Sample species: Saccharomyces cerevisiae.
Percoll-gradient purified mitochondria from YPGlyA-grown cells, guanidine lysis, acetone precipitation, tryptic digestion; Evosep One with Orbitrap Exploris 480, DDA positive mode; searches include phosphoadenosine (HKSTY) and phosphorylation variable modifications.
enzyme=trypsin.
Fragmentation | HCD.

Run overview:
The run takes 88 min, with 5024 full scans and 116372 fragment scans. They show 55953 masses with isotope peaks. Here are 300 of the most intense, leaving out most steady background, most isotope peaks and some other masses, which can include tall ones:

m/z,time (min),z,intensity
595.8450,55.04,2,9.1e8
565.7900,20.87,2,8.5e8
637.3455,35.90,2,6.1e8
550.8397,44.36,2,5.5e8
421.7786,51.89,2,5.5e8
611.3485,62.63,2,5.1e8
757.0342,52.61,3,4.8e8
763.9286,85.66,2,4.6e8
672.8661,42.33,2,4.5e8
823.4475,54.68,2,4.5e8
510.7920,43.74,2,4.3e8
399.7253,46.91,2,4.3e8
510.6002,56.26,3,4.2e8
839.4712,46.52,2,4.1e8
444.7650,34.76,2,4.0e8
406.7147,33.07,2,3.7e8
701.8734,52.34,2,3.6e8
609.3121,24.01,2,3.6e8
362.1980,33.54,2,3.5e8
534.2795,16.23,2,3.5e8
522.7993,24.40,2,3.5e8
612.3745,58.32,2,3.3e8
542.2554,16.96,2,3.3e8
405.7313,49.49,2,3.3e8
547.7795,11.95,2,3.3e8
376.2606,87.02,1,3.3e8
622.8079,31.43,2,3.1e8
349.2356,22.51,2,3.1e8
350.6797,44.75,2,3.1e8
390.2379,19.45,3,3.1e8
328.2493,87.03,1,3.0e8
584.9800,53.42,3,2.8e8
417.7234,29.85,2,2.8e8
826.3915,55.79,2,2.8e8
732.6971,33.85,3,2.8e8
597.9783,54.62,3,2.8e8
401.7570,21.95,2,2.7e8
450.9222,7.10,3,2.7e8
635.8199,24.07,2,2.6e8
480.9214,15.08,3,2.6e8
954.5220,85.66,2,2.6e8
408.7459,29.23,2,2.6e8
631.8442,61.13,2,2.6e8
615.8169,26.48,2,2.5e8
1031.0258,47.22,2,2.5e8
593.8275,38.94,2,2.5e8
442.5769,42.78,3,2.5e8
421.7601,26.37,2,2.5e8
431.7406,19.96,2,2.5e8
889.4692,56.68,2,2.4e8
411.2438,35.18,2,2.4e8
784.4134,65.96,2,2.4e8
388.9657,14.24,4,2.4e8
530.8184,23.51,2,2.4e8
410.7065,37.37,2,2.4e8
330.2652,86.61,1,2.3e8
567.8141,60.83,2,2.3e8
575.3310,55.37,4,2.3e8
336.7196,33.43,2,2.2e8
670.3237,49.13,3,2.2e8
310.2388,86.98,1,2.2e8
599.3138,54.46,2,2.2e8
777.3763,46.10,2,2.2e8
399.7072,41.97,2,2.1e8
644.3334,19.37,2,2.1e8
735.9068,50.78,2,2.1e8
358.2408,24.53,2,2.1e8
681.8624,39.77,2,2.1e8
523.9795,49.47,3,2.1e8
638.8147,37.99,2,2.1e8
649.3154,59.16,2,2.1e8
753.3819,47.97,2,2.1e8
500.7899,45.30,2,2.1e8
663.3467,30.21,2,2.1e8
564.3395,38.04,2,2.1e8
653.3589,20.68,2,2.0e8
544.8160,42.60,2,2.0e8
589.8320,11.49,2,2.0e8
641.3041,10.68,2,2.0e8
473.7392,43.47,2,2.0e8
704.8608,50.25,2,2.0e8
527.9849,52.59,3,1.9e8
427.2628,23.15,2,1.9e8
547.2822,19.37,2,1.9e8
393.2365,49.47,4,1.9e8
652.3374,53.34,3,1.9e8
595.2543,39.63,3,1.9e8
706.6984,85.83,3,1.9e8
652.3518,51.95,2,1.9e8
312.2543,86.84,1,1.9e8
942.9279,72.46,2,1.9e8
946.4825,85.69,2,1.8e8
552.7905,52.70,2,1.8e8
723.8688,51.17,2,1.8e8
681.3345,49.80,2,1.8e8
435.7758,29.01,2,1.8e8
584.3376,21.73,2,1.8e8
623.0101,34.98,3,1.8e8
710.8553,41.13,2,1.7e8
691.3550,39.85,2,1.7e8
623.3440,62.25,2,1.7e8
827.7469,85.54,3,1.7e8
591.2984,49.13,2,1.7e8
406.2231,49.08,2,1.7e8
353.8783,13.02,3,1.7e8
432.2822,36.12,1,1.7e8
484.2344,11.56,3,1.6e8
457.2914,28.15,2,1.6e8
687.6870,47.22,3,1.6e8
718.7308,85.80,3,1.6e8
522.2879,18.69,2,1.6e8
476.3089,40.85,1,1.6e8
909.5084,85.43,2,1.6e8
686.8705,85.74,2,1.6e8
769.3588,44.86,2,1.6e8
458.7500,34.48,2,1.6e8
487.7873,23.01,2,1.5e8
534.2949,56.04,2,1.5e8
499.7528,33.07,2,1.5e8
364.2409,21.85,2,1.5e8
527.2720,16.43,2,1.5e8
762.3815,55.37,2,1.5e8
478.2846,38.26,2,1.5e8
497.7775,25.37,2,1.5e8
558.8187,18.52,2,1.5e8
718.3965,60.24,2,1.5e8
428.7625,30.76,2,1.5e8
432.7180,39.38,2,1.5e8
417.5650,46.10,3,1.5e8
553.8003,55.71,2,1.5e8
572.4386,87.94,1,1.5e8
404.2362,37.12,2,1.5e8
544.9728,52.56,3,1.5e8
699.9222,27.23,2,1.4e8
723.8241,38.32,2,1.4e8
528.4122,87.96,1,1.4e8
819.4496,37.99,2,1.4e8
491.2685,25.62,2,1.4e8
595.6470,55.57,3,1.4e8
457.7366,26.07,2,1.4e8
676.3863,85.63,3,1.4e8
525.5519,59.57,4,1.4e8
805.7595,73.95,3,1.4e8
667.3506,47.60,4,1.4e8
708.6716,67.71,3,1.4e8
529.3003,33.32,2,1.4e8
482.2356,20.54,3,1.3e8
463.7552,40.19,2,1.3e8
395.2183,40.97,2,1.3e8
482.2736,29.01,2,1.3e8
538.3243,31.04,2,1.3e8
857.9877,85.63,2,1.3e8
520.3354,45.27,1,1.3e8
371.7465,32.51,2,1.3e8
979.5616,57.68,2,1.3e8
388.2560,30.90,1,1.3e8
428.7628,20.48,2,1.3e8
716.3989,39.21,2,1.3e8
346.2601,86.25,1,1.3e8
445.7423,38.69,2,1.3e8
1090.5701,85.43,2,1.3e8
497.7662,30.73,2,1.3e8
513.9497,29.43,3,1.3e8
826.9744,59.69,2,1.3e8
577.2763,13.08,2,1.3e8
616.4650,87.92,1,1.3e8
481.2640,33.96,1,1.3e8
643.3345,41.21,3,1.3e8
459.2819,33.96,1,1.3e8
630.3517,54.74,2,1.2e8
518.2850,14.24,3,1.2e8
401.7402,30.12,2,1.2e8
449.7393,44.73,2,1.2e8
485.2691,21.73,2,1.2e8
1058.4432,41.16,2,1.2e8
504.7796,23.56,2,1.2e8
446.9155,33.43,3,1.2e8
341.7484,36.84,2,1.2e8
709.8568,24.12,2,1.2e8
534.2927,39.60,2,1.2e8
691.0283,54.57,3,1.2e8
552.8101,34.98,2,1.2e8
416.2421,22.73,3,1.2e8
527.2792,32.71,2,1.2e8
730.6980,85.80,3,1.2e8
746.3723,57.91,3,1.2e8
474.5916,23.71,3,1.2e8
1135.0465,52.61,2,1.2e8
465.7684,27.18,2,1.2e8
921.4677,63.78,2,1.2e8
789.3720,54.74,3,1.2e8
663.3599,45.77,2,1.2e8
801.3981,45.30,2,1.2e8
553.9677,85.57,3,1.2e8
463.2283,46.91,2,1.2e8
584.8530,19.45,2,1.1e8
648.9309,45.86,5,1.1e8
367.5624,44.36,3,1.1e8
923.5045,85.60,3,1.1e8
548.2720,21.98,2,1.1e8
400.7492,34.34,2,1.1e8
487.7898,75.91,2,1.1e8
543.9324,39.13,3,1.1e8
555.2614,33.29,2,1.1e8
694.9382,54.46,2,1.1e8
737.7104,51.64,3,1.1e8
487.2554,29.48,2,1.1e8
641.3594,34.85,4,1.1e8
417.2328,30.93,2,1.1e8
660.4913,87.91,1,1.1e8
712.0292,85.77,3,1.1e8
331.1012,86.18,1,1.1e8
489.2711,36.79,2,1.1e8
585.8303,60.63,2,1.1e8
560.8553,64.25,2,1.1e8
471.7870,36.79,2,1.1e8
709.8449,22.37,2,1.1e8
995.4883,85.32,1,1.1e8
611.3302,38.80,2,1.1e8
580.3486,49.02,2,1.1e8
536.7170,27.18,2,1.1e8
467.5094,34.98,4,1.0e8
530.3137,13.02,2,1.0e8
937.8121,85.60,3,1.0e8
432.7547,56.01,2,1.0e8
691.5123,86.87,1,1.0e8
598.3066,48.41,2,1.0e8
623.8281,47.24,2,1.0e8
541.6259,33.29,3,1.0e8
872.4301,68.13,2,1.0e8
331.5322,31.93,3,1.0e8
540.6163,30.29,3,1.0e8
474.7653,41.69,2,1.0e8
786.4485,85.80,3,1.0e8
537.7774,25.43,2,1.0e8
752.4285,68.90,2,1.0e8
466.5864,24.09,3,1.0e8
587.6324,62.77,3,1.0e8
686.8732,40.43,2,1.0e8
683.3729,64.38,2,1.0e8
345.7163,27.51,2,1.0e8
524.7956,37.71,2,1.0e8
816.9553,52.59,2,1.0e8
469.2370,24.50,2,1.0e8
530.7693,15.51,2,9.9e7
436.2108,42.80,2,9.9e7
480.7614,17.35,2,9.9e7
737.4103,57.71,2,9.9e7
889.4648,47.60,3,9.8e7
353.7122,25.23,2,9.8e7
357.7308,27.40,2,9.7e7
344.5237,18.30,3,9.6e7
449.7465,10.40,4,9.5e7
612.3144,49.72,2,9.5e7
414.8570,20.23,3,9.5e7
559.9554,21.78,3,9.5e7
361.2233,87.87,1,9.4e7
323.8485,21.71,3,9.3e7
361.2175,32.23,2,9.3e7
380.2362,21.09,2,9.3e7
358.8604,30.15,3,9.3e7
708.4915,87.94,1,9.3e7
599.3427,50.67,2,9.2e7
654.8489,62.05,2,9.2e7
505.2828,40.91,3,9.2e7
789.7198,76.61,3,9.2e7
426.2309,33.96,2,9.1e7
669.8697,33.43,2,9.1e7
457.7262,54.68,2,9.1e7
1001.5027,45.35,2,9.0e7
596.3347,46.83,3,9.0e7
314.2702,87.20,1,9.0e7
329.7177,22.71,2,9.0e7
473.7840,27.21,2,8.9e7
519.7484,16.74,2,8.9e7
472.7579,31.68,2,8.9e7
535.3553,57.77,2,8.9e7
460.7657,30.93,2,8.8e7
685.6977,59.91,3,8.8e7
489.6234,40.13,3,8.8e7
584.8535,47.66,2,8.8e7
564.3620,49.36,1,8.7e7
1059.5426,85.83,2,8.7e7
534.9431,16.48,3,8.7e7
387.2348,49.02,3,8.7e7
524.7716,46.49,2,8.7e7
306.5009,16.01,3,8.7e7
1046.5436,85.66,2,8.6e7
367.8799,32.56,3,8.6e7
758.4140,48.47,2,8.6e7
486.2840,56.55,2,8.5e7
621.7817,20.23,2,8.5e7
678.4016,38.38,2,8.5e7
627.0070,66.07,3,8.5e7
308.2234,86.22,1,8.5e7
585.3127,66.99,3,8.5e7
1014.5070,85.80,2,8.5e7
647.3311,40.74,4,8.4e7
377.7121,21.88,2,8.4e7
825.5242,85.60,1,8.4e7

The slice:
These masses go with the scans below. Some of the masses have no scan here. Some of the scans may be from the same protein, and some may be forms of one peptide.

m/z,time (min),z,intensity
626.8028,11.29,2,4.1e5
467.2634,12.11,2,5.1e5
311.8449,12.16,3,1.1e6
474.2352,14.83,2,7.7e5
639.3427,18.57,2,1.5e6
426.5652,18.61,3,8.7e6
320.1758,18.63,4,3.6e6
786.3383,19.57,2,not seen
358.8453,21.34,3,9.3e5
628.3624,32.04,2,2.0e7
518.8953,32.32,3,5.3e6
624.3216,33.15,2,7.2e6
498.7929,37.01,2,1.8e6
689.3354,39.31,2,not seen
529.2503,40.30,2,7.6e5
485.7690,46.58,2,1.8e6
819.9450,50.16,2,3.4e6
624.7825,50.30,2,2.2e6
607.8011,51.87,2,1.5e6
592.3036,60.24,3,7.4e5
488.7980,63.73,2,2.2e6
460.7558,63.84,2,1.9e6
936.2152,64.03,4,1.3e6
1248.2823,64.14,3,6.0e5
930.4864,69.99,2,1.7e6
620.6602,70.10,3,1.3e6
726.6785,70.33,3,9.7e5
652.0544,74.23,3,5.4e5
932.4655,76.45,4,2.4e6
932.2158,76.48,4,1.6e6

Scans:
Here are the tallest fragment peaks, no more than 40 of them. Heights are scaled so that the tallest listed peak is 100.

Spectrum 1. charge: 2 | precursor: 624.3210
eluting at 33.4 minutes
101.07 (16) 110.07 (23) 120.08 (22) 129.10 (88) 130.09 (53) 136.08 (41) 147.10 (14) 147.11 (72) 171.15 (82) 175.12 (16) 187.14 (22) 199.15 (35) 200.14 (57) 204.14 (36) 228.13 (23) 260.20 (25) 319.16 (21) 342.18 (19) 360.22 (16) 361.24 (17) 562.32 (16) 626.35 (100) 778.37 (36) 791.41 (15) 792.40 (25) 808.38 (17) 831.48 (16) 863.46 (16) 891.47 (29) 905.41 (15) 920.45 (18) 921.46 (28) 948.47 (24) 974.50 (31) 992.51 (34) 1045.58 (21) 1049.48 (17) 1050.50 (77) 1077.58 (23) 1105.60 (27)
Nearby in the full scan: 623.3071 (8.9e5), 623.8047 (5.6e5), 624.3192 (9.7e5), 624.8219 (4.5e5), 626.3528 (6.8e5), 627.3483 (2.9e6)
Explained peaks:
175.12 y(1) +R
791.41 y(7)
920.45 y(8) +E
1049.48 y(9) +E
199.15 b(2) +VV
171.15 a(2)
Interpretation: VVEETELMAAR (good)
Protein: Small ribosomal subunit protein mS23 (RSM25, P40496)

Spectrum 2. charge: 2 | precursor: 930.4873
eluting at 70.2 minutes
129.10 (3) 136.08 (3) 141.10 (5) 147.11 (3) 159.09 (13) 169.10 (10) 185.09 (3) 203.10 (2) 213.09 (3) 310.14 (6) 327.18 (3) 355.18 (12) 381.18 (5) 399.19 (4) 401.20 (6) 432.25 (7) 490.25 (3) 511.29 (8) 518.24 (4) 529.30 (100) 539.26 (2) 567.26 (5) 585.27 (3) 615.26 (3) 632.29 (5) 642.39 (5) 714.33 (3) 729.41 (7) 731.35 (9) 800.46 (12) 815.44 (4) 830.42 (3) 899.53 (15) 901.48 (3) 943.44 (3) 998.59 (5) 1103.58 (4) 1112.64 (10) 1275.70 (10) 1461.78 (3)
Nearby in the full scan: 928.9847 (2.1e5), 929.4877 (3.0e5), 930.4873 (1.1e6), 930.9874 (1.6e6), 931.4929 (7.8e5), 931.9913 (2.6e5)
Explained peaks:
147.11 y(1) +K
432.25 y(4) +PST
529.30 y(5) +P
642.39 y(6) +I
729.41 y(7) +S
800.46 y(8) +A
899.53 y(9) +V
998.59 y(10) +V
1112.64 y(11) +N
1275.70 y(12) +Y
1461.78 y(13) +W
815.44 y(15)++ +PA
399.19 b(4)
585.27 b(5) +W
129.10 y(1)-H2O
511.29 y(5)-H2O
213.09 b(2)-H2O
310.14 b(3)-H2O
381.18 b(4)-H2O
567.26 b(5)-H2O
943.44 b(8)-H2O
203.10 a(2)
141.10 int PA-CO
169.10 int PA
185.09 int PS
355.18 int PAW
518.24 int PAWY
632.29 int PAWYN
731.35 int PAWYNV
136.08 imm(Y)
159.09 imm(W)
Interpretation: ETPAWYNVVASIPPSTK (firm)
Protein: Small ribosomal subunit protein mS23 (RSM25, P40496)

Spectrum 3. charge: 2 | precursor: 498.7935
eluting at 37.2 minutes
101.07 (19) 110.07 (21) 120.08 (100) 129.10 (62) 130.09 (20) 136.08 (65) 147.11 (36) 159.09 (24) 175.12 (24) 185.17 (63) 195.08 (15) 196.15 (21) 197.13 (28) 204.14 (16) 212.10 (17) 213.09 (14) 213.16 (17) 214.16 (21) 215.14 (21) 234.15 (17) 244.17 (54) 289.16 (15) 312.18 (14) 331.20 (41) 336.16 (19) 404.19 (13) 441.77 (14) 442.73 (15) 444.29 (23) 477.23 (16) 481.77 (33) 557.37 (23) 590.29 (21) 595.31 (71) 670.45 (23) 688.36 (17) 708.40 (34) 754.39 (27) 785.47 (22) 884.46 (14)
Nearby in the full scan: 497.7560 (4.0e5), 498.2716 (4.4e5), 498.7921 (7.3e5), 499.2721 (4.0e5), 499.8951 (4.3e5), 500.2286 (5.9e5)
Explained peaks:
147.11 y(1) +K
244.17 y(2) +P
331.20 y(3) +S
444.29 y(4) +L
557.37 y(5) +L
670.45 y(6) +I
785.47 y(7) +D
441.77 y(8)++ +P
212.10 b(2) +NP
129.10 y(1)-H2O
130.09 y(1)-NH3
195.08 b(2)-NH3
Interpretation: NPDILLSPK (firm)
Protein: ATPase expression protein 2, mitochondrial (AEP2, P22136)

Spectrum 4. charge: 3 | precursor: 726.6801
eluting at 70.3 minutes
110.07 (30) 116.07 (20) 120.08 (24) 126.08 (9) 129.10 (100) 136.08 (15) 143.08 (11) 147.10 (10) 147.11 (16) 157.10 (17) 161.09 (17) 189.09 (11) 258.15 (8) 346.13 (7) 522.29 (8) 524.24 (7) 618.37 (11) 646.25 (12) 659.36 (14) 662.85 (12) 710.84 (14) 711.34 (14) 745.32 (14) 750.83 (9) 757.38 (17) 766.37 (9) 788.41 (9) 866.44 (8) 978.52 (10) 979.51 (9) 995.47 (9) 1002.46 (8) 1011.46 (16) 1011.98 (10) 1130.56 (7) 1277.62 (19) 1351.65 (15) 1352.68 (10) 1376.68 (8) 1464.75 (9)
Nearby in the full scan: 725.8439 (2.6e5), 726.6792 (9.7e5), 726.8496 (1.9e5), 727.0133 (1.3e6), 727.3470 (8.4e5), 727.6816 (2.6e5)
Explained peaks:
147.11 y(1) +K
522.29 y(4) +FVE
659.36 y(5) +H
788.41 y(6) +E
1130.56 y(9) +NDL
1277.62 y(10) +F
1376.68 y(11) +V
757.38 y(12)++ +H
1011.46 y(16)++
157.10 b(2) +GV
258.15 b(3) +T
1002.46 y(16)-H2O++
129.10 a(2)
346.13 int TDE
110.07 imm(H)
120.08 imm(F)
136.08 imm(Y)
Interpretation: GVTDEYHVFNDLEHFVEK (firm)
Protein: Monoglyceride lipase (YJU3, P28321)

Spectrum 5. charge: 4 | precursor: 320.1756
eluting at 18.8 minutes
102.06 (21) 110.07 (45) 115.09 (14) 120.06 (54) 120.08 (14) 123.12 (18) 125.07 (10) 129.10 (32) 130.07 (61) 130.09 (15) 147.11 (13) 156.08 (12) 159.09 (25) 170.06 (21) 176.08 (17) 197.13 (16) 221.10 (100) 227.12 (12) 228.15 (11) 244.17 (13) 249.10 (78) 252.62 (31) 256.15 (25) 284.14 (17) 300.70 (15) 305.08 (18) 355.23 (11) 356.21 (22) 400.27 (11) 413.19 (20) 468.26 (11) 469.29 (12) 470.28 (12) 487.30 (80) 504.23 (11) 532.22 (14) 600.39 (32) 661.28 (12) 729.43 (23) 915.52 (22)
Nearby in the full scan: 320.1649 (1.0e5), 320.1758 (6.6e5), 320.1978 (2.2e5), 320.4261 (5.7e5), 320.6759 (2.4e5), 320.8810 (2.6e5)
Explained peaks:
147.11 y(1) +K
244.17 y(2) +P
400.27 y(3) +R
487.30 y(4) +S
600.39 y(5) +L
300.70 y(5)++
729.43 y(6) +E
915.52 y(7) +W
129.10 y(1)-H2O
130.09 y(1)-NH3
469.29 y(4)-H2O
470.28 y(4)-NH3
356.21 y(6)-H2O++
249.10 b(2)-NH3
661.28 b(5)-NH3
256.15 int PW-CO
284.14 int PW
102.06 imm(E)
110.07 imm(H)
159.09 imm(W)
Interpretation: QHPWELSRPK (firm)
Protein: Small ribosomal subunit protein mS23 (RSM25, P40496)

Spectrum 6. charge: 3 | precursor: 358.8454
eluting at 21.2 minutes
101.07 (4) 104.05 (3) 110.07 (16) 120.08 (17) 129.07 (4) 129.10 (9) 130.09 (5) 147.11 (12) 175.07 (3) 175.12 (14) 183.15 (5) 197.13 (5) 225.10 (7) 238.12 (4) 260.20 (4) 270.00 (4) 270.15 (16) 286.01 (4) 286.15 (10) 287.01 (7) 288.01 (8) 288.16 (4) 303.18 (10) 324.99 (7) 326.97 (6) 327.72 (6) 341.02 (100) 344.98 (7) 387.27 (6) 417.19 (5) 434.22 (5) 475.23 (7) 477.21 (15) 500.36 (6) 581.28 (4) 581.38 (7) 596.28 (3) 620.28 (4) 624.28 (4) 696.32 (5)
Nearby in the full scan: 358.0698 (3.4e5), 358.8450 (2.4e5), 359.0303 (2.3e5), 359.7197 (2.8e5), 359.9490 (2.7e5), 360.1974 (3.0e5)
Explained peaks:
175.12 y(1) +R
303.18 y(2) +Q
434.22 y(3) +M
581.28 y(4) +F
696.32 y(5) +D
417.19 y(6)++ +H
286.15 y(2)-NH3
477.21 b(4)-NH3
624.28 b(5)-NH3
101.07 a(1)
104.05 imm(M)
110.07 imm(H)
120.08 imm(F)
Interpretation: QIHDFMQR (firm)
Protein: Monoglyceride lipase (YJU3, P28321)

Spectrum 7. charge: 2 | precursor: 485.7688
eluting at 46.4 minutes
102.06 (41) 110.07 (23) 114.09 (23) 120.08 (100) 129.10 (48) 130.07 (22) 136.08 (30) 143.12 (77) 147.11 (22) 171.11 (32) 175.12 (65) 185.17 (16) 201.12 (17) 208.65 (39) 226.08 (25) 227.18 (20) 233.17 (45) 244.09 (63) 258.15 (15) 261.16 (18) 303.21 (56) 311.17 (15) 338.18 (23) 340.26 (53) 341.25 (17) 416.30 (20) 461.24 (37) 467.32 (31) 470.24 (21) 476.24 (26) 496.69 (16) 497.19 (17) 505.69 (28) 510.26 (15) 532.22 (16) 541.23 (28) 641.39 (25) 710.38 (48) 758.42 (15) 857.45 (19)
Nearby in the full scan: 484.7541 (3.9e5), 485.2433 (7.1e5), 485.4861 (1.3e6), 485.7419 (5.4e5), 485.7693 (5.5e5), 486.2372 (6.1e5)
Explained peaks:
147.11 y(1) +K
510.26 y(4) +YAE
710.38 y(6) +SL
857.45 y(7) +F
261.16 b(2) +LF
129.10 y(1)-H2O
258.15 y(2)-H2O
233.17 a(2)
102.06 imm(E)
120.08 imm(F)
136.08 imm(Y)
Interpretation: LFSLYAEK (firm)
Protein: ATPase expression protein 2, mitochondrial (AEP2, P22136)

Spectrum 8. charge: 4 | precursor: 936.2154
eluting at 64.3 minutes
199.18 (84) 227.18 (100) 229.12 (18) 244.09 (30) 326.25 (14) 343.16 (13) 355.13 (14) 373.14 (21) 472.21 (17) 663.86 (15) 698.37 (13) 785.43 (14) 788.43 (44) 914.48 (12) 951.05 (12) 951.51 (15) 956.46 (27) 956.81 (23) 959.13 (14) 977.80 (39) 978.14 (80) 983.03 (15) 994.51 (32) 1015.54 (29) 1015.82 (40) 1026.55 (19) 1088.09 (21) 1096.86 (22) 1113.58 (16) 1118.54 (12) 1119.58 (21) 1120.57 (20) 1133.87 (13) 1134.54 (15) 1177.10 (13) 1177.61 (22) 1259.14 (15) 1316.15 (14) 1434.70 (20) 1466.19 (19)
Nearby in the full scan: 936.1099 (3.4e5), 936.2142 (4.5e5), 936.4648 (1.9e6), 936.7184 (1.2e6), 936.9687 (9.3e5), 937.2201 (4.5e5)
Explained peaks:
788.43 y(7)
663.86 y(12)++
983.03 y(17)++
1026.55 y(18)++ +S
1119.58 y(19)++ +W
1177.10 y(20)++ +D
1466.19 y(25)++
977.80 y(25)+++
227.18 b(2) +IL
326.25 b(3) +V
698.37 b(6) +ENE
199.18 a(2)
229.12 int VE
244.09 int EN
343.16 int VEN
355.13 int ENE-H2O
373.14 int ENE
472.21 int VENE
978.14 y(25)+++ isotope
1177.61 y(20)++ isotope
Interpretation: ILVENEIGDENYDWSHM[+15.9949]LQIGRPLDGESVIQR (good)
Protein: Small ribosomal subunit protein mS23 (RSM25, P40496)

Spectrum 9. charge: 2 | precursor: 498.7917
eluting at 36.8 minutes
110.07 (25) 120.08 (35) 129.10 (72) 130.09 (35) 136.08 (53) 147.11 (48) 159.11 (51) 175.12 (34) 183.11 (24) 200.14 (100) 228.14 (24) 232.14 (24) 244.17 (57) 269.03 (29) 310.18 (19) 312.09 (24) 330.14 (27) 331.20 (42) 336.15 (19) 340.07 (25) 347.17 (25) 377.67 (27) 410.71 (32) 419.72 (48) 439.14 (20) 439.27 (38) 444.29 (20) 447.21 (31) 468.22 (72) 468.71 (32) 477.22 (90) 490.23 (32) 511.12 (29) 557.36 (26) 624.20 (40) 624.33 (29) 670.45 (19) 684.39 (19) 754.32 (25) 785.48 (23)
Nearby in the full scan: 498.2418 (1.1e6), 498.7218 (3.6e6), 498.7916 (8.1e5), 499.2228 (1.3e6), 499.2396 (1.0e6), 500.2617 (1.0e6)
Same precursor as scan 3 and at about the same time. The peaks in common include that scan's y(1), y(2), y(3), y(4), y(5), y(6) and y(7).
Explained peaks:
147.11 y(1) +K
244.17 y(2) +P
331.20 y(3) +S
444.29 y(4) +L
557.36 y(5) +L
670.45 y(6) +I
785.48 y(7) +D
129.10 y(1)-H2O
130.09 y(1)-NH3
Interpretation: NPDILLSPK (firm)
Protein: ATPase expression protein 2, mitochondrial (AEP2, P22136)

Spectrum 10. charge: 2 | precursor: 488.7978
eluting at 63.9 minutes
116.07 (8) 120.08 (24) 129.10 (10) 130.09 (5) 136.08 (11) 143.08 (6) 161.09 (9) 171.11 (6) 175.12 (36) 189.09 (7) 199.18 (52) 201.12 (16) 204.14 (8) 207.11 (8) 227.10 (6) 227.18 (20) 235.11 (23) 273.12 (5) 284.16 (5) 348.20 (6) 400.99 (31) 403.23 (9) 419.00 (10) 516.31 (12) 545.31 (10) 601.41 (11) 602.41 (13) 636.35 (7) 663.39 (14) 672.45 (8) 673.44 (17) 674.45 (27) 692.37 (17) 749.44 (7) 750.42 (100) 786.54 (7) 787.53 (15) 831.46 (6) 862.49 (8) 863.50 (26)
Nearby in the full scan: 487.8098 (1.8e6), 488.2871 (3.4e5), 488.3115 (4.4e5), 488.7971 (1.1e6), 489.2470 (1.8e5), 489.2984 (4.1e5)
Explained peaks:
175.12 y(1) +R
403.23 y(3) +LD
663.39 y(5) +FI
750.42 y(6) +S
863.50 y(7) +L
227.18 b(2) +IL
273.12 y(2)-NH3
199.18 a(2)
201.12 int LS
207.11 int SF-CO
235.11 int SF
348.20 int LSF
120.08 imm(F)
Interpretation: ILSFILDR (firm)
Protein: ATPase expression protein 2, mitochondrial (AEP2, P22136)

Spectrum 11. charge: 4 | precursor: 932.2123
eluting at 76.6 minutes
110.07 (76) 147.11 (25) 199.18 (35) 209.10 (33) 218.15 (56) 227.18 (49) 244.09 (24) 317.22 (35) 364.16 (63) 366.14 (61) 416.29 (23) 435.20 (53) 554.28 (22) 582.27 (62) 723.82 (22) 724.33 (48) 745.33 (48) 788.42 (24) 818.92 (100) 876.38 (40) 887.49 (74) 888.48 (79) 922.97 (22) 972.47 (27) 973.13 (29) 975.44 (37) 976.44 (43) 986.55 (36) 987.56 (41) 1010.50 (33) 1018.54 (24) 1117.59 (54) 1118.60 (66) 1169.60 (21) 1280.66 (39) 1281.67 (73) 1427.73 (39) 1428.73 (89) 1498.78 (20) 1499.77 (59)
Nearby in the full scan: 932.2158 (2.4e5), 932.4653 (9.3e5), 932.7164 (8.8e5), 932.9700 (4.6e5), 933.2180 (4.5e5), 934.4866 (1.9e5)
Against scan 8, this peptide measures about 16.01 Da lighter. Shared peaks include that scan's b(2) and y(7). Moved by the same mass, divided by the ion's charge: that scan's y(18)++ to 1018.54, y(25)+++ to 972.47.
Explained peaks:
788.42 y(7)
1018.54 y(18)++
972.47 y(25)+++
227.18 b(2) +IL
199.18 a(2)
110.07 imm(H)
Interpretation: ILVENEIGDENYDWSHMLQIGRPLDGESVIQR (tentative)
Protein: Small ribosomal subunit protein mS23 (RSM25, P40496), if the peptide is right

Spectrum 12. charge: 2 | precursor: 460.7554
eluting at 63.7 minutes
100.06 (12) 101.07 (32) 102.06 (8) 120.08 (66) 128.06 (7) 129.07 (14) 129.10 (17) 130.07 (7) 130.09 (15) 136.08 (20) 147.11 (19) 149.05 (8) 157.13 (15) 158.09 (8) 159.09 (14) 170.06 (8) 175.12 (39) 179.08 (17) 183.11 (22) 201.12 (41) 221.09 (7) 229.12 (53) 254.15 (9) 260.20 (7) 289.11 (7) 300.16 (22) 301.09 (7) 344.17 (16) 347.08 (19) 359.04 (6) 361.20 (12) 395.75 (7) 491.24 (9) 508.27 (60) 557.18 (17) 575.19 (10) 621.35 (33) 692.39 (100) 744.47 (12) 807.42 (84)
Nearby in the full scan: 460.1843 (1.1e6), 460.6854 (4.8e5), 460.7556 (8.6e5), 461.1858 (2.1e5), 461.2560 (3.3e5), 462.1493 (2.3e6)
Explained peaks:
175.12 y(1) +R
361.20 y(2) +W
508.27 y(3) +F
621.35 y(4) +L
692.39 y(5) +A
807.42 y(6) +D
229.12 b(2) +LD
300.16 b(3) +A
158.09 y(1)-NH3
344.17 y(2)-NH3
491.24 y(3)-NH3
201.12 a(2)
120.08 imm(F)
159.09 imm(W)
Interpretation: LDALFWR (firm)
Protein: ATPase expression protein 2, mitochondrial (AEP2, P22136)

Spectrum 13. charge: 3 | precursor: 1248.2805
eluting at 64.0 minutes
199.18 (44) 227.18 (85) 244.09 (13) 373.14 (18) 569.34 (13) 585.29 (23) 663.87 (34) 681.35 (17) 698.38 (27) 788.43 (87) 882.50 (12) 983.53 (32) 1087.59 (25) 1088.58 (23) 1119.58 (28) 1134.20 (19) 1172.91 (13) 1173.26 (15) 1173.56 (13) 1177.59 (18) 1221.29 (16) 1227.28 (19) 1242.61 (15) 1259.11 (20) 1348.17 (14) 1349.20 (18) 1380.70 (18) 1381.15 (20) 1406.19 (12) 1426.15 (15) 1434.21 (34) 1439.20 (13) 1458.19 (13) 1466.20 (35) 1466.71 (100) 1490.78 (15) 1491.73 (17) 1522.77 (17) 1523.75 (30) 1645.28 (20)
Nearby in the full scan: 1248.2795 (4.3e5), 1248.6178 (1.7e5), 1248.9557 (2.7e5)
Explained peaks:
788.43 y(7)
663.87 y(12)++
1119.58 y(19)++
1466.20 y(25)++
1522.77 y(26)++ +I
227.18 b(2) +IL
569.34 b(5) +VEN
698.38 b(6) +E
983.53 b(9) +IGD
1087.59 y(19)-CH4SO++
1434.21 y(25)-CH4SO++
681.35 b(6)-NH3
199.18 a(2)
373.14 int ENE
1466.71 y(25)++ isotope
Interpretation: ILVENEIGDENYDWSHM[+15.9949]LQIGRPLDGESVIQR picked at isotope +1 (speculative); or ILVENEIGDENYDWSHM[+15.9949]LQ[+0.9840]IGRPLDGESVIQR (speculative); or ILVENEIGDEN[+0.9840]YDWSHM[+15.9949]LQIGRPLDGESVIQR (speculative)
Protein: Small ribosomal subunit protein mS23 (RSM25, P40496), if the peptide is right

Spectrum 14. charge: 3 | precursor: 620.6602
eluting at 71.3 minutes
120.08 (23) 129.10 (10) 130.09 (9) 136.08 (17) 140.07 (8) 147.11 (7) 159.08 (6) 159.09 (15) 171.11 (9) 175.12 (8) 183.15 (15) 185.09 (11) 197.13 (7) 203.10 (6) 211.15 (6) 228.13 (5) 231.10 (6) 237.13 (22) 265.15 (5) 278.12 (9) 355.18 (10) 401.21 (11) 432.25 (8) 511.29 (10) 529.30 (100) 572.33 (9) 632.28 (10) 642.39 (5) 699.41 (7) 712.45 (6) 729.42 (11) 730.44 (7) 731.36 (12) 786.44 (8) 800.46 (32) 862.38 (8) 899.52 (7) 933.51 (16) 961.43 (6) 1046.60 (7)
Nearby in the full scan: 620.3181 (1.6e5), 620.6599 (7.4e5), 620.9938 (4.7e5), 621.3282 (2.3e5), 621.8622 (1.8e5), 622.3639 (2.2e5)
The same neutral mass as scan 2, in a different charge state. The peaks in common include that scan's y(1), y(4), y(5), y(7), y(8) and y(9).
Explained peaks:
147.11 y(1) +K
432.25 y(4) +PST
529.30 y(5) +P
265.15 y(5)++
729.42 y(7) +SI
800.46 y(8) +A
899.52 y(9) +V
231.10 b(2) +ET
862.38 b(7)
129.10 y(1)-H2O
130.09 y(1)-NH3
159.09 y(3)-H2O++
511.29 y(5)-H2O
203.10 a(2)
159.08 int AS
171.11 int VA
183.15 int IP-CO
185.09 int PS
211.15 int IP
278.12 int YN
355.18 int PAW
632.28 int PAWYN
731.36 int PAWYNV
136.08 imm(Y)
Interpretation: ETPAWYNVVASIPPSTK (firm)
Protein: Small ribosomal subunit protein mS23 (RSM25, P40496)

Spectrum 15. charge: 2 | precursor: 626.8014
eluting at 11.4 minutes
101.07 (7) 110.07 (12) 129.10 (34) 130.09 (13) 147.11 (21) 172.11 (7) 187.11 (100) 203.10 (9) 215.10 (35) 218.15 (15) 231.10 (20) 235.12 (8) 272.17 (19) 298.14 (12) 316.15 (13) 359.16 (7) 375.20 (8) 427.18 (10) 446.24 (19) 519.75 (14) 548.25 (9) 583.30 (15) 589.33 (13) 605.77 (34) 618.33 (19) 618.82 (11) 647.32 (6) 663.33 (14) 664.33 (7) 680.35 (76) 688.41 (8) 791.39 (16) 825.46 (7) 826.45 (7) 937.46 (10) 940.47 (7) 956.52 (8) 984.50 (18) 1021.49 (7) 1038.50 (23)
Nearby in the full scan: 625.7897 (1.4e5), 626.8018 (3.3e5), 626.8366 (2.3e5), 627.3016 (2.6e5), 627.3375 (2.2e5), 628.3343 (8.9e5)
Explained peaks:
147.11 y(1) +K
375.20 y(3) +NN
446.24 y(4) +A
583.30 y(5) +H
680.35 y(6) +P
937.46 y(8) +EQ
1038.50 y(9) +T
519.75 y(9)++
215.10 b(2) +DV
316.15 b(3) +T
129.10 y(1)-H2O
130.09 y(1)-NH3
791.39 y(7)-NH3
298.14 b(3)-H2O
427.18 b(4)-H2O
187.11 a(2)
203.10 int TE-CO
231.10 int TE
235.12 int PH
359.16 int TEQ
101.07 imm(Q)
110.07 imm(H)
Interpretation: DVTEQPHANNK (firm)
Protein: Small ribosomal subunit protein mS23 (RSM25, P40496)

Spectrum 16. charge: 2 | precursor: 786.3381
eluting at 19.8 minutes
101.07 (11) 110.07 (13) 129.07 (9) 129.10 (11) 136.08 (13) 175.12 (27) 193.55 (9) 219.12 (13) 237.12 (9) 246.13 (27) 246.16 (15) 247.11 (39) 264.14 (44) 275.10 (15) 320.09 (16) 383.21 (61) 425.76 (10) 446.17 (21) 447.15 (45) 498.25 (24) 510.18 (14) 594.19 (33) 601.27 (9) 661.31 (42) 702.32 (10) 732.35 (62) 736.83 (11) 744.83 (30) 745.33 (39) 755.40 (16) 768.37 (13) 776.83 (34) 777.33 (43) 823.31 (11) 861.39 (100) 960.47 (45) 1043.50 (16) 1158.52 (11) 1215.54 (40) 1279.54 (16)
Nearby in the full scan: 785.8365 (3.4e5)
Explained peaks:
175.12 y(1) +R
246.16 y(2) +A
383.21 y(3) +H
498.25 y(4) +D
661.31 y(5) +Y
732.35 y(6) +A
861.39 y(7) +E
960.47 y(8) +V
1279.54 y(11) +GDM[+15.9949]
1043.50 y(9)-CH4SO
1215.54 y(11)-CH4SO
275.10 b(2)-NH3
446.17 b(4)-H2O
447.15 b(4)-NH3
594.19 b(5)-NH3
101.07 a(1)
264.14 a(2)
776.83 precursor-H2O++
777.33 precursor-NH3++
320.09 int GDM[+15.9949]
110.07 imm(H)
136.08 imm(Y)
Interpretation: QYGDM[+15.9949]VEAYDHAR picked at isotope +1 (firm)
Protein: Small ribosomal subunit protein mS23 (RSM25, P40496)

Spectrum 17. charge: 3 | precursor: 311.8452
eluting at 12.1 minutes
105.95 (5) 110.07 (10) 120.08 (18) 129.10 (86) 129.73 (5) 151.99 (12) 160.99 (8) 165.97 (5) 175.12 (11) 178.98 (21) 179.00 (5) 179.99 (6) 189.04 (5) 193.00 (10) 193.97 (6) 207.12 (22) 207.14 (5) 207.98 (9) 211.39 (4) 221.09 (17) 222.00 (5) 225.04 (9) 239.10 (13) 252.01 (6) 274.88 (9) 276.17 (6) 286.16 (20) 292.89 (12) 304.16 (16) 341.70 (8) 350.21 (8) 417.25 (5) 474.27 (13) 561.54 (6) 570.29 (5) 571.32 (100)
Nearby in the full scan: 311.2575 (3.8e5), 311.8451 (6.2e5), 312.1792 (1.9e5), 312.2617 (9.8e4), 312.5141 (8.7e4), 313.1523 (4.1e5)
Explained peaks:
175.12 y(1) +R
304.16 y(2) +E
417.25 y(3) +I
474.27 y(4) +G
571.32 y(5) +P
286.16 y(5)++
350.21 y(6)++ +K
341.70 y(6)-NH3++
207.12 a(2)
276.17 int FK
120.08 imm(F)
Interpretation: SFKPGIER (firm)
Protein: ATPase expression protein 2, mitochondrial (AEP2, P22136)

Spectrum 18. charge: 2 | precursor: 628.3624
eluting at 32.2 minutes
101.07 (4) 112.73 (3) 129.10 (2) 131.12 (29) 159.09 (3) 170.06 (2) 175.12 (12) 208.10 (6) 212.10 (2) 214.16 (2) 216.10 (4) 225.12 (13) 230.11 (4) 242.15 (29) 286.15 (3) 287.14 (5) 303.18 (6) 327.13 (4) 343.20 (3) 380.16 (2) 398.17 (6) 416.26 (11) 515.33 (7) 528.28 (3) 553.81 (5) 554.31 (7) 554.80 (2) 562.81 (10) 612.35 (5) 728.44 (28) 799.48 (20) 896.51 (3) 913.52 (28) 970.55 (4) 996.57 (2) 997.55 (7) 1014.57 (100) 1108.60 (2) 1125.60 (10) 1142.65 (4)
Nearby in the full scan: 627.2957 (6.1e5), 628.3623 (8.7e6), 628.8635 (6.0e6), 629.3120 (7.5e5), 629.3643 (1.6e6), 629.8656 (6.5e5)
Explained peaks:
175.12 y(1) +R
303.18 y(2) +Q
416.26 y(3) +L
515.33 y(4) +V
728.44 y(6) +VN
799.48 y(7) +A
913.52 y(8) +N
1014.57 y(9) +T
242.15 b(2) +IQ
343.20 b(3) +T
528.28 b(5) +NA
286.15 y(2)-NH3
612.35 y(5)-NH3
896.51 y(8)-NH3
996.57 y(9)-H2O
997.55 y(9)-NH3
1125.60 y(10)-NH3
562.81 y(10)-H2O++
225.12 b(2)-NH3
214.16 a(2)
212.10 int QT-H2O
216.10 int TN
230.11 int QT
287.14 int TNA
101.07 imm(Q)
Interpretation: IQTNAVNVLQR (firm)
Protein: Small ribosomal subunit protein mS23 (RSM25, P40496)

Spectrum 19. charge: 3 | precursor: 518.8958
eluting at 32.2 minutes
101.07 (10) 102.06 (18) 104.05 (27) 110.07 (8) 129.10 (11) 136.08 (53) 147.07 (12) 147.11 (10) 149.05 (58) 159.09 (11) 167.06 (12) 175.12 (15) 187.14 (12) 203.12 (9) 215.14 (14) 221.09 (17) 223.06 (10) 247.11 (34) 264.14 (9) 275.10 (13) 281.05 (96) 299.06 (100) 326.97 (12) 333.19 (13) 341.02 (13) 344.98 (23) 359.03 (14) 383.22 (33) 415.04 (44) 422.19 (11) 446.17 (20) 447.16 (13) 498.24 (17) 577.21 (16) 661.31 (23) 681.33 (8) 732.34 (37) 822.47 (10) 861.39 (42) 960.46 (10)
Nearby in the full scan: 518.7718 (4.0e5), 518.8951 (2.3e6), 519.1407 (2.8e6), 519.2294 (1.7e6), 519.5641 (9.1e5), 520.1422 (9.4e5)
Explained peaks:
175.12 y(1) +R
383.22 y(3) +HA
498.24 y(4) +D
661.31 y(5) +Y
732.34 y(6) +A
861.39 y(7) +E
960.46 y(8) +V
422.19 y(7)-H2O++
275.10 b(2)-NH3
446.17 b(4)-H2O
447.16 b(4)-NH3
577.21 b(5)-H2O
101.07 a(1)
264.14 a(2)
102.06 imm(E)
104.05 imm(M)
110.07 imm(H)
136.08 imm(Y)
Interpretation: QYGDMVEAYDHAR (firm)
Protein: Small ribosomal subunit protein mS23 (RSM25, P40496)

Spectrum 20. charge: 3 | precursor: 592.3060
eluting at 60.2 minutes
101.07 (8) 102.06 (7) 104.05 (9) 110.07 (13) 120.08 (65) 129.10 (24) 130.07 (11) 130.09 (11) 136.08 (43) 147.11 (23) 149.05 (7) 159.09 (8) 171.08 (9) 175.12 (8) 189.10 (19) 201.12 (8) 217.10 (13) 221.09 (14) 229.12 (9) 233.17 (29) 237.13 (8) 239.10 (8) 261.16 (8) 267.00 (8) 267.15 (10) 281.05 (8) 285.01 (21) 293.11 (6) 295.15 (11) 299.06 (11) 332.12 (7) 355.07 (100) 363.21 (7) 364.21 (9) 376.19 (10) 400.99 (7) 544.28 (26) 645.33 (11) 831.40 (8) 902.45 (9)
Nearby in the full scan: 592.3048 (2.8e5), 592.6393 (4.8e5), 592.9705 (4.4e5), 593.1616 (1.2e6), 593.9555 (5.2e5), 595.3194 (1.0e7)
Explained peaks:
147.11 y(1) +K
376.19 y(3) +ND
544.28 y(5) +PA
645.33 y(6) +T
831.40 y(7) +W
902.45 y(8) +A
261.16 b(2) +LF
129.10 y(1)-H2O
130.09 y(1)-NH3
233.17 a(2)
101.07 imm(Q)
110.07 imm(H)
120.08 imm(F)
159.09 imm(W)
Interpretation: LFQLSHFAWTPANDK (firm)
Protein: ATPase expression protein 2, mitochondrial (AEP2, P22136)

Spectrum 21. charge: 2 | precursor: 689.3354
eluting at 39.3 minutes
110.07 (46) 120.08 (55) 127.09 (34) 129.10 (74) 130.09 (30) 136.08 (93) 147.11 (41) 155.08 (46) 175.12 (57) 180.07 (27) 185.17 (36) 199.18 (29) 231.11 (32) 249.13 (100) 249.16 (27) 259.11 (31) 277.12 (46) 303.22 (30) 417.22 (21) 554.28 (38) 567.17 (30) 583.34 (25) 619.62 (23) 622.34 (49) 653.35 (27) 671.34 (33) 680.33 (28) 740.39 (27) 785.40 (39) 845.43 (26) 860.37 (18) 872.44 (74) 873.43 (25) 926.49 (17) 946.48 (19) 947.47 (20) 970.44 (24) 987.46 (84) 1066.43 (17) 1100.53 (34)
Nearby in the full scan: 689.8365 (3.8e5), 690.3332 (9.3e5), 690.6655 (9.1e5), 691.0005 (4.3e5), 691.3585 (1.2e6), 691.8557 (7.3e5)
Explained peaks:
147.11 y(1) +K
303.22 y(2) +R
622.34 y(5) +GFD
785.40 y(6) +Y
872.44 y(7) +S
987.46 y(8) +D
1100.53 y(9) +I
277.12 b(2) +EF
129.10 y(1)-H2O
130.09 y(1)-NH3
970.44 y(8)-NH3
259.11 b(2)-H2O
249.13 a(2)
680.33 precursor-NH3++
120.08 imm(F)
136.08 imm(Y)
Interpretation: EFIDSYGFDRK picked at isotope +1 (firm)
Protein: ATPase expression protein 2, mitochondrial (AEP2, P22136)

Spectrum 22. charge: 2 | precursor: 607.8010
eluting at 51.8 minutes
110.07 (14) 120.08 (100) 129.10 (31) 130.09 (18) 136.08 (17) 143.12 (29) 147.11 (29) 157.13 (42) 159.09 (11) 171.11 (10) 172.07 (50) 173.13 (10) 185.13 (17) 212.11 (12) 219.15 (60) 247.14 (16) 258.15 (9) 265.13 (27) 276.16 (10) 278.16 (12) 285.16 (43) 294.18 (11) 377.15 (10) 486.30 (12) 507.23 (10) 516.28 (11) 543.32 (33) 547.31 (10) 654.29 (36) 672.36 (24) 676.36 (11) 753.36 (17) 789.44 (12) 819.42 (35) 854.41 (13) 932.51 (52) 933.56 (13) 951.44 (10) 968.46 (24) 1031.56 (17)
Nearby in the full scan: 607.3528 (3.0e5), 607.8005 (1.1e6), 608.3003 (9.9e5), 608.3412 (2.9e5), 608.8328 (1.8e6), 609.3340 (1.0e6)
Explained peaks:
147.11 y(1) +K
278.16 y(2) +M
507.23 y(4) +ND
654.29 y(5) +F
753.36 y(6) +V
854.41 y(7) +T
968.46 y(8) +N
247.14 b(2) +VF
129.10 y(1)-H2O
130.09 y(1)-NH3
951.44 y(8)-NH3
219.15 a(2)
377.15 int FND
120.08 imm(F)
Interpretation: VFNTVFNDMK (firm)
Protein: Monoglyceride lipase (YJU3, P28321)

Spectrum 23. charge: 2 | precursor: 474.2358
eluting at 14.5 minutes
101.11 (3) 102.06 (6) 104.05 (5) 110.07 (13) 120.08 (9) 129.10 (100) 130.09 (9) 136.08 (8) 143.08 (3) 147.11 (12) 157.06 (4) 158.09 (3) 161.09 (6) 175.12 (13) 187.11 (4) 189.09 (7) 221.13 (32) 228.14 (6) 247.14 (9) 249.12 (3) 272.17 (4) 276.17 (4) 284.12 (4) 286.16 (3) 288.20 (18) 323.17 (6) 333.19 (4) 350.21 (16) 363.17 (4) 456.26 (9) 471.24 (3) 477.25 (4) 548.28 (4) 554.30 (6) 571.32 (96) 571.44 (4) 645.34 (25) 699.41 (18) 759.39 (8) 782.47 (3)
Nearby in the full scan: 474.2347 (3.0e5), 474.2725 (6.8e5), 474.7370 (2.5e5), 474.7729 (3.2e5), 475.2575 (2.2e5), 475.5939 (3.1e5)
Explained peaks:
147.11 y(1) +K
333.19 y(2) +W
477.25 y(4) +GS
548.28 y(5) +A
645.34 y(6) +P
323.17 y(6)++
759.39 y(7) +N
189.09 b(2) +TS
129.10 y(1)-H2O
130.09 y(1)-NH3
161.09 a(2)
101.11 imm(K)
Interpretation: TSNPAGSWK (firm)
Protein: Small ribosomal subunit protein mS23 (RSM25, P40496)

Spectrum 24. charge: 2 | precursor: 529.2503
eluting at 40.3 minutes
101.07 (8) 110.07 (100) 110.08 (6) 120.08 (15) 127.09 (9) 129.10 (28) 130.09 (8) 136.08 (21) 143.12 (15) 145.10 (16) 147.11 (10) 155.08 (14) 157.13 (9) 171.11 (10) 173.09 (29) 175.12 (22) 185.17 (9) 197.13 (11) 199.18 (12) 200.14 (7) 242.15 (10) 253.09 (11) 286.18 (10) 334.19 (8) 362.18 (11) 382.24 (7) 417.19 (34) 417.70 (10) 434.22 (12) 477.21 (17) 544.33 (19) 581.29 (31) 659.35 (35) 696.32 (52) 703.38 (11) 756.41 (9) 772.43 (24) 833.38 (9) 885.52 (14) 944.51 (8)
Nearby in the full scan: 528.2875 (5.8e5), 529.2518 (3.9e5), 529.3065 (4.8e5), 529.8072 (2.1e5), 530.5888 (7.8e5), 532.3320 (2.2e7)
Against scan 6, this peptide measures about 17.03 Da lighter. The peaks in common include scan 6's y(1), y(3), y(4), y(5) and y(6)++.
Explained peaks:
175.12 y(1) +R
434.22 y(3) +MQ
581.29 y(4) +F
696.32 y(5) +D
833.38 y(6) +H
417.19 y(6)++
362.18 b(3) +[-17.0265]-QIH
477.21 b(4) +D
197.13 a(2)
334.19 a(3)
253.09 int HD
101.07 imm(Q)
110.07 imm(H)
120.08 imm(F)
Interpretation: [-17.0265]-QIHDFMQR (firm)
Protein: Monoglyceride lipase (YJU3, P28321)

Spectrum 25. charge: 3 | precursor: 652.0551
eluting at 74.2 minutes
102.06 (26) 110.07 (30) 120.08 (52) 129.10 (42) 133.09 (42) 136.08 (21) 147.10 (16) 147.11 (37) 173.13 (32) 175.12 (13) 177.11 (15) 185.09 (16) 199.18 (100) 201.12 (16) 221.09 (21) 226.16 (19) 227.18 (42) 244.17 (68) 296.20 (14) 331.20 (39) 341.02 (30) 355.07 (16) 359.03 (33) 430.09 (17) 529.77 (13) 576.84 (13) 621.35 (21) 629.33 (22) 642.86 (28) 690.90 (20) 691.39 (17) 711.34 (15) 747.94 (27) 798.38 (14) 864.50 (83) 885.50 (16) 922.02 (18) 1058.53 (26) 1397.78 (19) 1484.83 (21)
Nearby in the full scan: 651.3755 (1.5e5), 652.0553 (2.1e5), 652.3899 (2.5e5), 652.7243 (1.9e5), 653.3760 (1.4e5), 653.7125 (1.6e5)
Against scan 3, the neutral mass is about 957.57 Da heavier. Shared peaks include scan 3's y(1), y(2) and y(3).
Explained peaks:
147.11 y(1) +K
244.17 y(2) +P
331.20 y(3) +S
576.84 y(10)++
690.90 y(12)++ +LD
864.50 y(15)++ +SFI
227.18 b(2) +IL
1397.78 b(12)
129.10 y(1)-H2O
226.16 y(2)-H2O
296.20 b(3)-H2O
199.18 a(2)
173.13 int LS-CO
185.09 int SP
201.12 int LS
120.08 imm(F)
Interpretation: ILSFILDRNPDILLSPK (firm)
Protein: ATPase expression protein 2, mitochondrial (AEP2, P22136)

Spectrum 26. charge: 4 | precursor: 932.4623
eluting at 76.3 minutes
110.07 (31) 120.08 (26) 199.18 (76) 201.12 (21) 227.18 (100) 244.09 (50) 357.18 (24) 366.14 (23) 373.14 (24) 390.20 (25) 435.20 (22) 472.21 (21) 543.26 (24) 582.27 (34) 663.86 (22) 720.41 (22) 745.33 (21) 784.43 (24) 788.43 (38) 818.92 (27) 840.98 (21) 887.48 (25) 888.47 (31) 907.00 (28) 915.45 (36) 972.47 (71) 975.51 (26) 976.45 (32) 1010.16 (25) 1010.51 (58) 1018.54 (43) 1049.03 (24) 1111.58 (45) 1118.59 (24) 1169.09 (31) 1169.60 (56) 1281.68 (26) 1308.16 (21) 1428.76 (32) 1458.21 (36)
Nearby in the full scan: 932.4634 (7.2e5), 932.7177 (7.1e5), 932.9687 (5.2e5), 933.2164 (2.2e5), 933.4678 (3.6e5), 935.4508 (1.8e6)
Explained peaks:
788.43 y(7)
663.86 y(12)++
720.41 y(13)++ +I
784.43 y(14)++ +Q
840.98 y(15)++ +L
1018.54 y(18)++ +SHM
1111.58 y(19)++ +W
1169.09 y(20)++ +D
1458.21 y(25)++
972.47 y(25)+++
1010.16 y(26)+++ +I
227.18 b(2) +IL
199.18 a(2)
244.09 int EN
110.07 imm(H)
1010.51 y(26)+++ isotope
1169.60 y(20)++ isotope
Interpretation: ILVEN[+0.9840]EIGDENYDWSHMLQIGRPLDGESVIQR (tentative); or ILVENEIGDEN[+0.9840]YDWSHMLQIGRPLDGESVIQR (speculative); or ILVENEIGDENYDWSHMLQIGRPLDGESVIQR picked at isotope +1 (speculative)
Protein: Small ribosomal subunit protein mS23 (RSM25, P40496)

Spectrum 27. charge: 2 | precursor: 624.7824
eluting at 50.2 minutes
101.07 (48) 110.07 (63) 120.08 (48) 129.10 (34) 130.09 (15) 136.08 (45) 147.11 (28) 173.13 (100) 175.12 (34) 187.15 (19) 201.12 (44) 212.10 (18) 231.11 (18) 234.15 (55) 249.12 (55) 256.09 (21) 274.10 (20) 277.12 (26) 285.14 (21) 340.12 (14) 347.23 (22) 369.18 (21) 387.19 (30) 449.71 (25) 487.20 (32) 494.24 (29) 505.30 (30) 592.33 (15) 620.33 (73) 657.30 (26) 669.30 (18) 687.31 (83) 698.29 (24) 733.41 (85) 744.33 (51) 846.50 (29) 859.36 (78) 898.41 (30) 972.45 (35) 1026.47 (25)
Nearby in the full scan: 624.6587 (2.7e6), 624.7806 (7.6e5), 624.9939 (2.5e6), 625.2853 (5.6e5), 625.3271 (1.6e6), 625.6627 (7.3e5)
Explained peaks:
175.12 y(1) +R
494.24 y(4) +GFD
657.30 y(5) +Y
744.33 y(6) +S
859.36 y(7) +D
972.45 y(8) +I
277.12 b(2) +EF
249.12 a(2)
120.08 imm(F)
136.08 imm(Y)
Interpretation: EFIDSYGFDR (firm)
Protein: ATPase expression protein 2, mitochondrial (AEP2, P22136)

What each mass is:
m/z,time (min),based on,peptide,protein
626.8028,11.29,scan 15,DVTEQPHANNK,RSM25
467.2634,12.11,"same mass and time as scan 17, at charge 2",SFKPGIER,AEP2
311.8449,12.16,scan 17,SFKPGIER,AEP2
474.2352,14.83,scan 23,TSNPAGSWK,RSM25
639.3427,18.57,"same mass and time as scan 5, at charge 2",QHPWELSRPK,RSM25
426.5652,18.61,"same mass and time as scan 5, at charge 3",QHPWELSRPK,RSM25
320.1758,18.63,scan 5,QHPWELSRPK,RSM25
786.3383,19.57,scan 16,QYGDM[+15.9949]VEAYDHAR picked at isotope +1,RSM25
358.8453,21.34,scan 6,QIHDFMQR,YJU3
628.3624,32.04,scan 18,IQTNAVNVLQR,RSM25
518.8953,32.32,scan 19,QYGDMVEAYDHAR,RSM25
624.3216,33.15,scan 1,VVEETELMAAR,RSM25
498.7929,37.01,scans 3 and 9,NPDILLSPK,AEP2
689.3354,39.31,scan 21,EFIDSYGFDRK picked at isotope +1,AEP2
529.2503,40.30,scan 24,[-17.0265]-QIHDFMQR,YJU3
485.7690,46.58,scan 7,LFSLYAEK,AEP2
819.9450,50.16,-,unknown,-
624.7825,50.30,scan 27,EFIDSYGFDR,AEP2
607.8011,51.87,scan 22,VFNTVFNDMK,YJU3
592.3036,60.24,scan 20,LFQLSHFAWTPANDK,AEP2
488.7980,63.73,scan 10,ILSFILDR,AEP2
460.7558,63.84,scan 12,LDALFWR,AEP2
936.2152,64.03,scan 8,ILVENEIGDENYDWSHM[+15.9949]LQIGRPLDGESVIQR,RSM25
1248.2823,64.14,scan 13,ILVENEIGDENYDWSHM[+15.9949]LQIGRPLDGESVIQR picked at isotope +1 (only a guess),"RSM25, if the peptide is right"
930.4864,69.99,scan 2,ETPAWYNVVASIPPSTK,RSM25
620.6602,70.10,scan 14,ETPAWYNVVASIPPSTK,RSM25
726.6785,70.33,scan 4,GVTDEYHVFNDLEHFVEK,YJU3
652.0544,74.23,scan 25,ILSFILDRNPDILLSPK,AEP2
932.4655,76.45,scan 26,ILVEN[+0.9840]EIGDENYDWSHMLQIGRPLDGESVIQR (modification uncertain),RSM25
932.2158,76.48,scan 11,ILVENEIGDENYDWSHMLQIGRPLDGESVIQR (uncertain),"RSM25, if the peptide is right"

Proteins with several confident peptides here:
- Scans 1, 2, 5, 8, 14, 15, 16, 18, 19, 23 and 26: 8 peptides of Small ribosomal subunit protein mS23 (RSM25, P40496). These scans cover residues 3-13, 25-41, 62-72, 111-152, 161-173 and 224-243 of its 264 residues. Scans 11 and 13 may belong here too.
- Scans 3, 7, 9, 10, 12, 17, 20, 21, 25 and 27: 9 peptides of ATPase expression protein 2, mitochondrial (AEP2, P22136). These scans cover residues 173-180, 222-238, 402-408, 410-424, 476-483 and 518-528 of its 580 residues.
- Scans 4, 6, 22 and 24: 3 peptides of Monoglyceride lipase (YJU3, P28321). These scans cover residues 88-105, 214-221 and 291-300 of its 313 residues.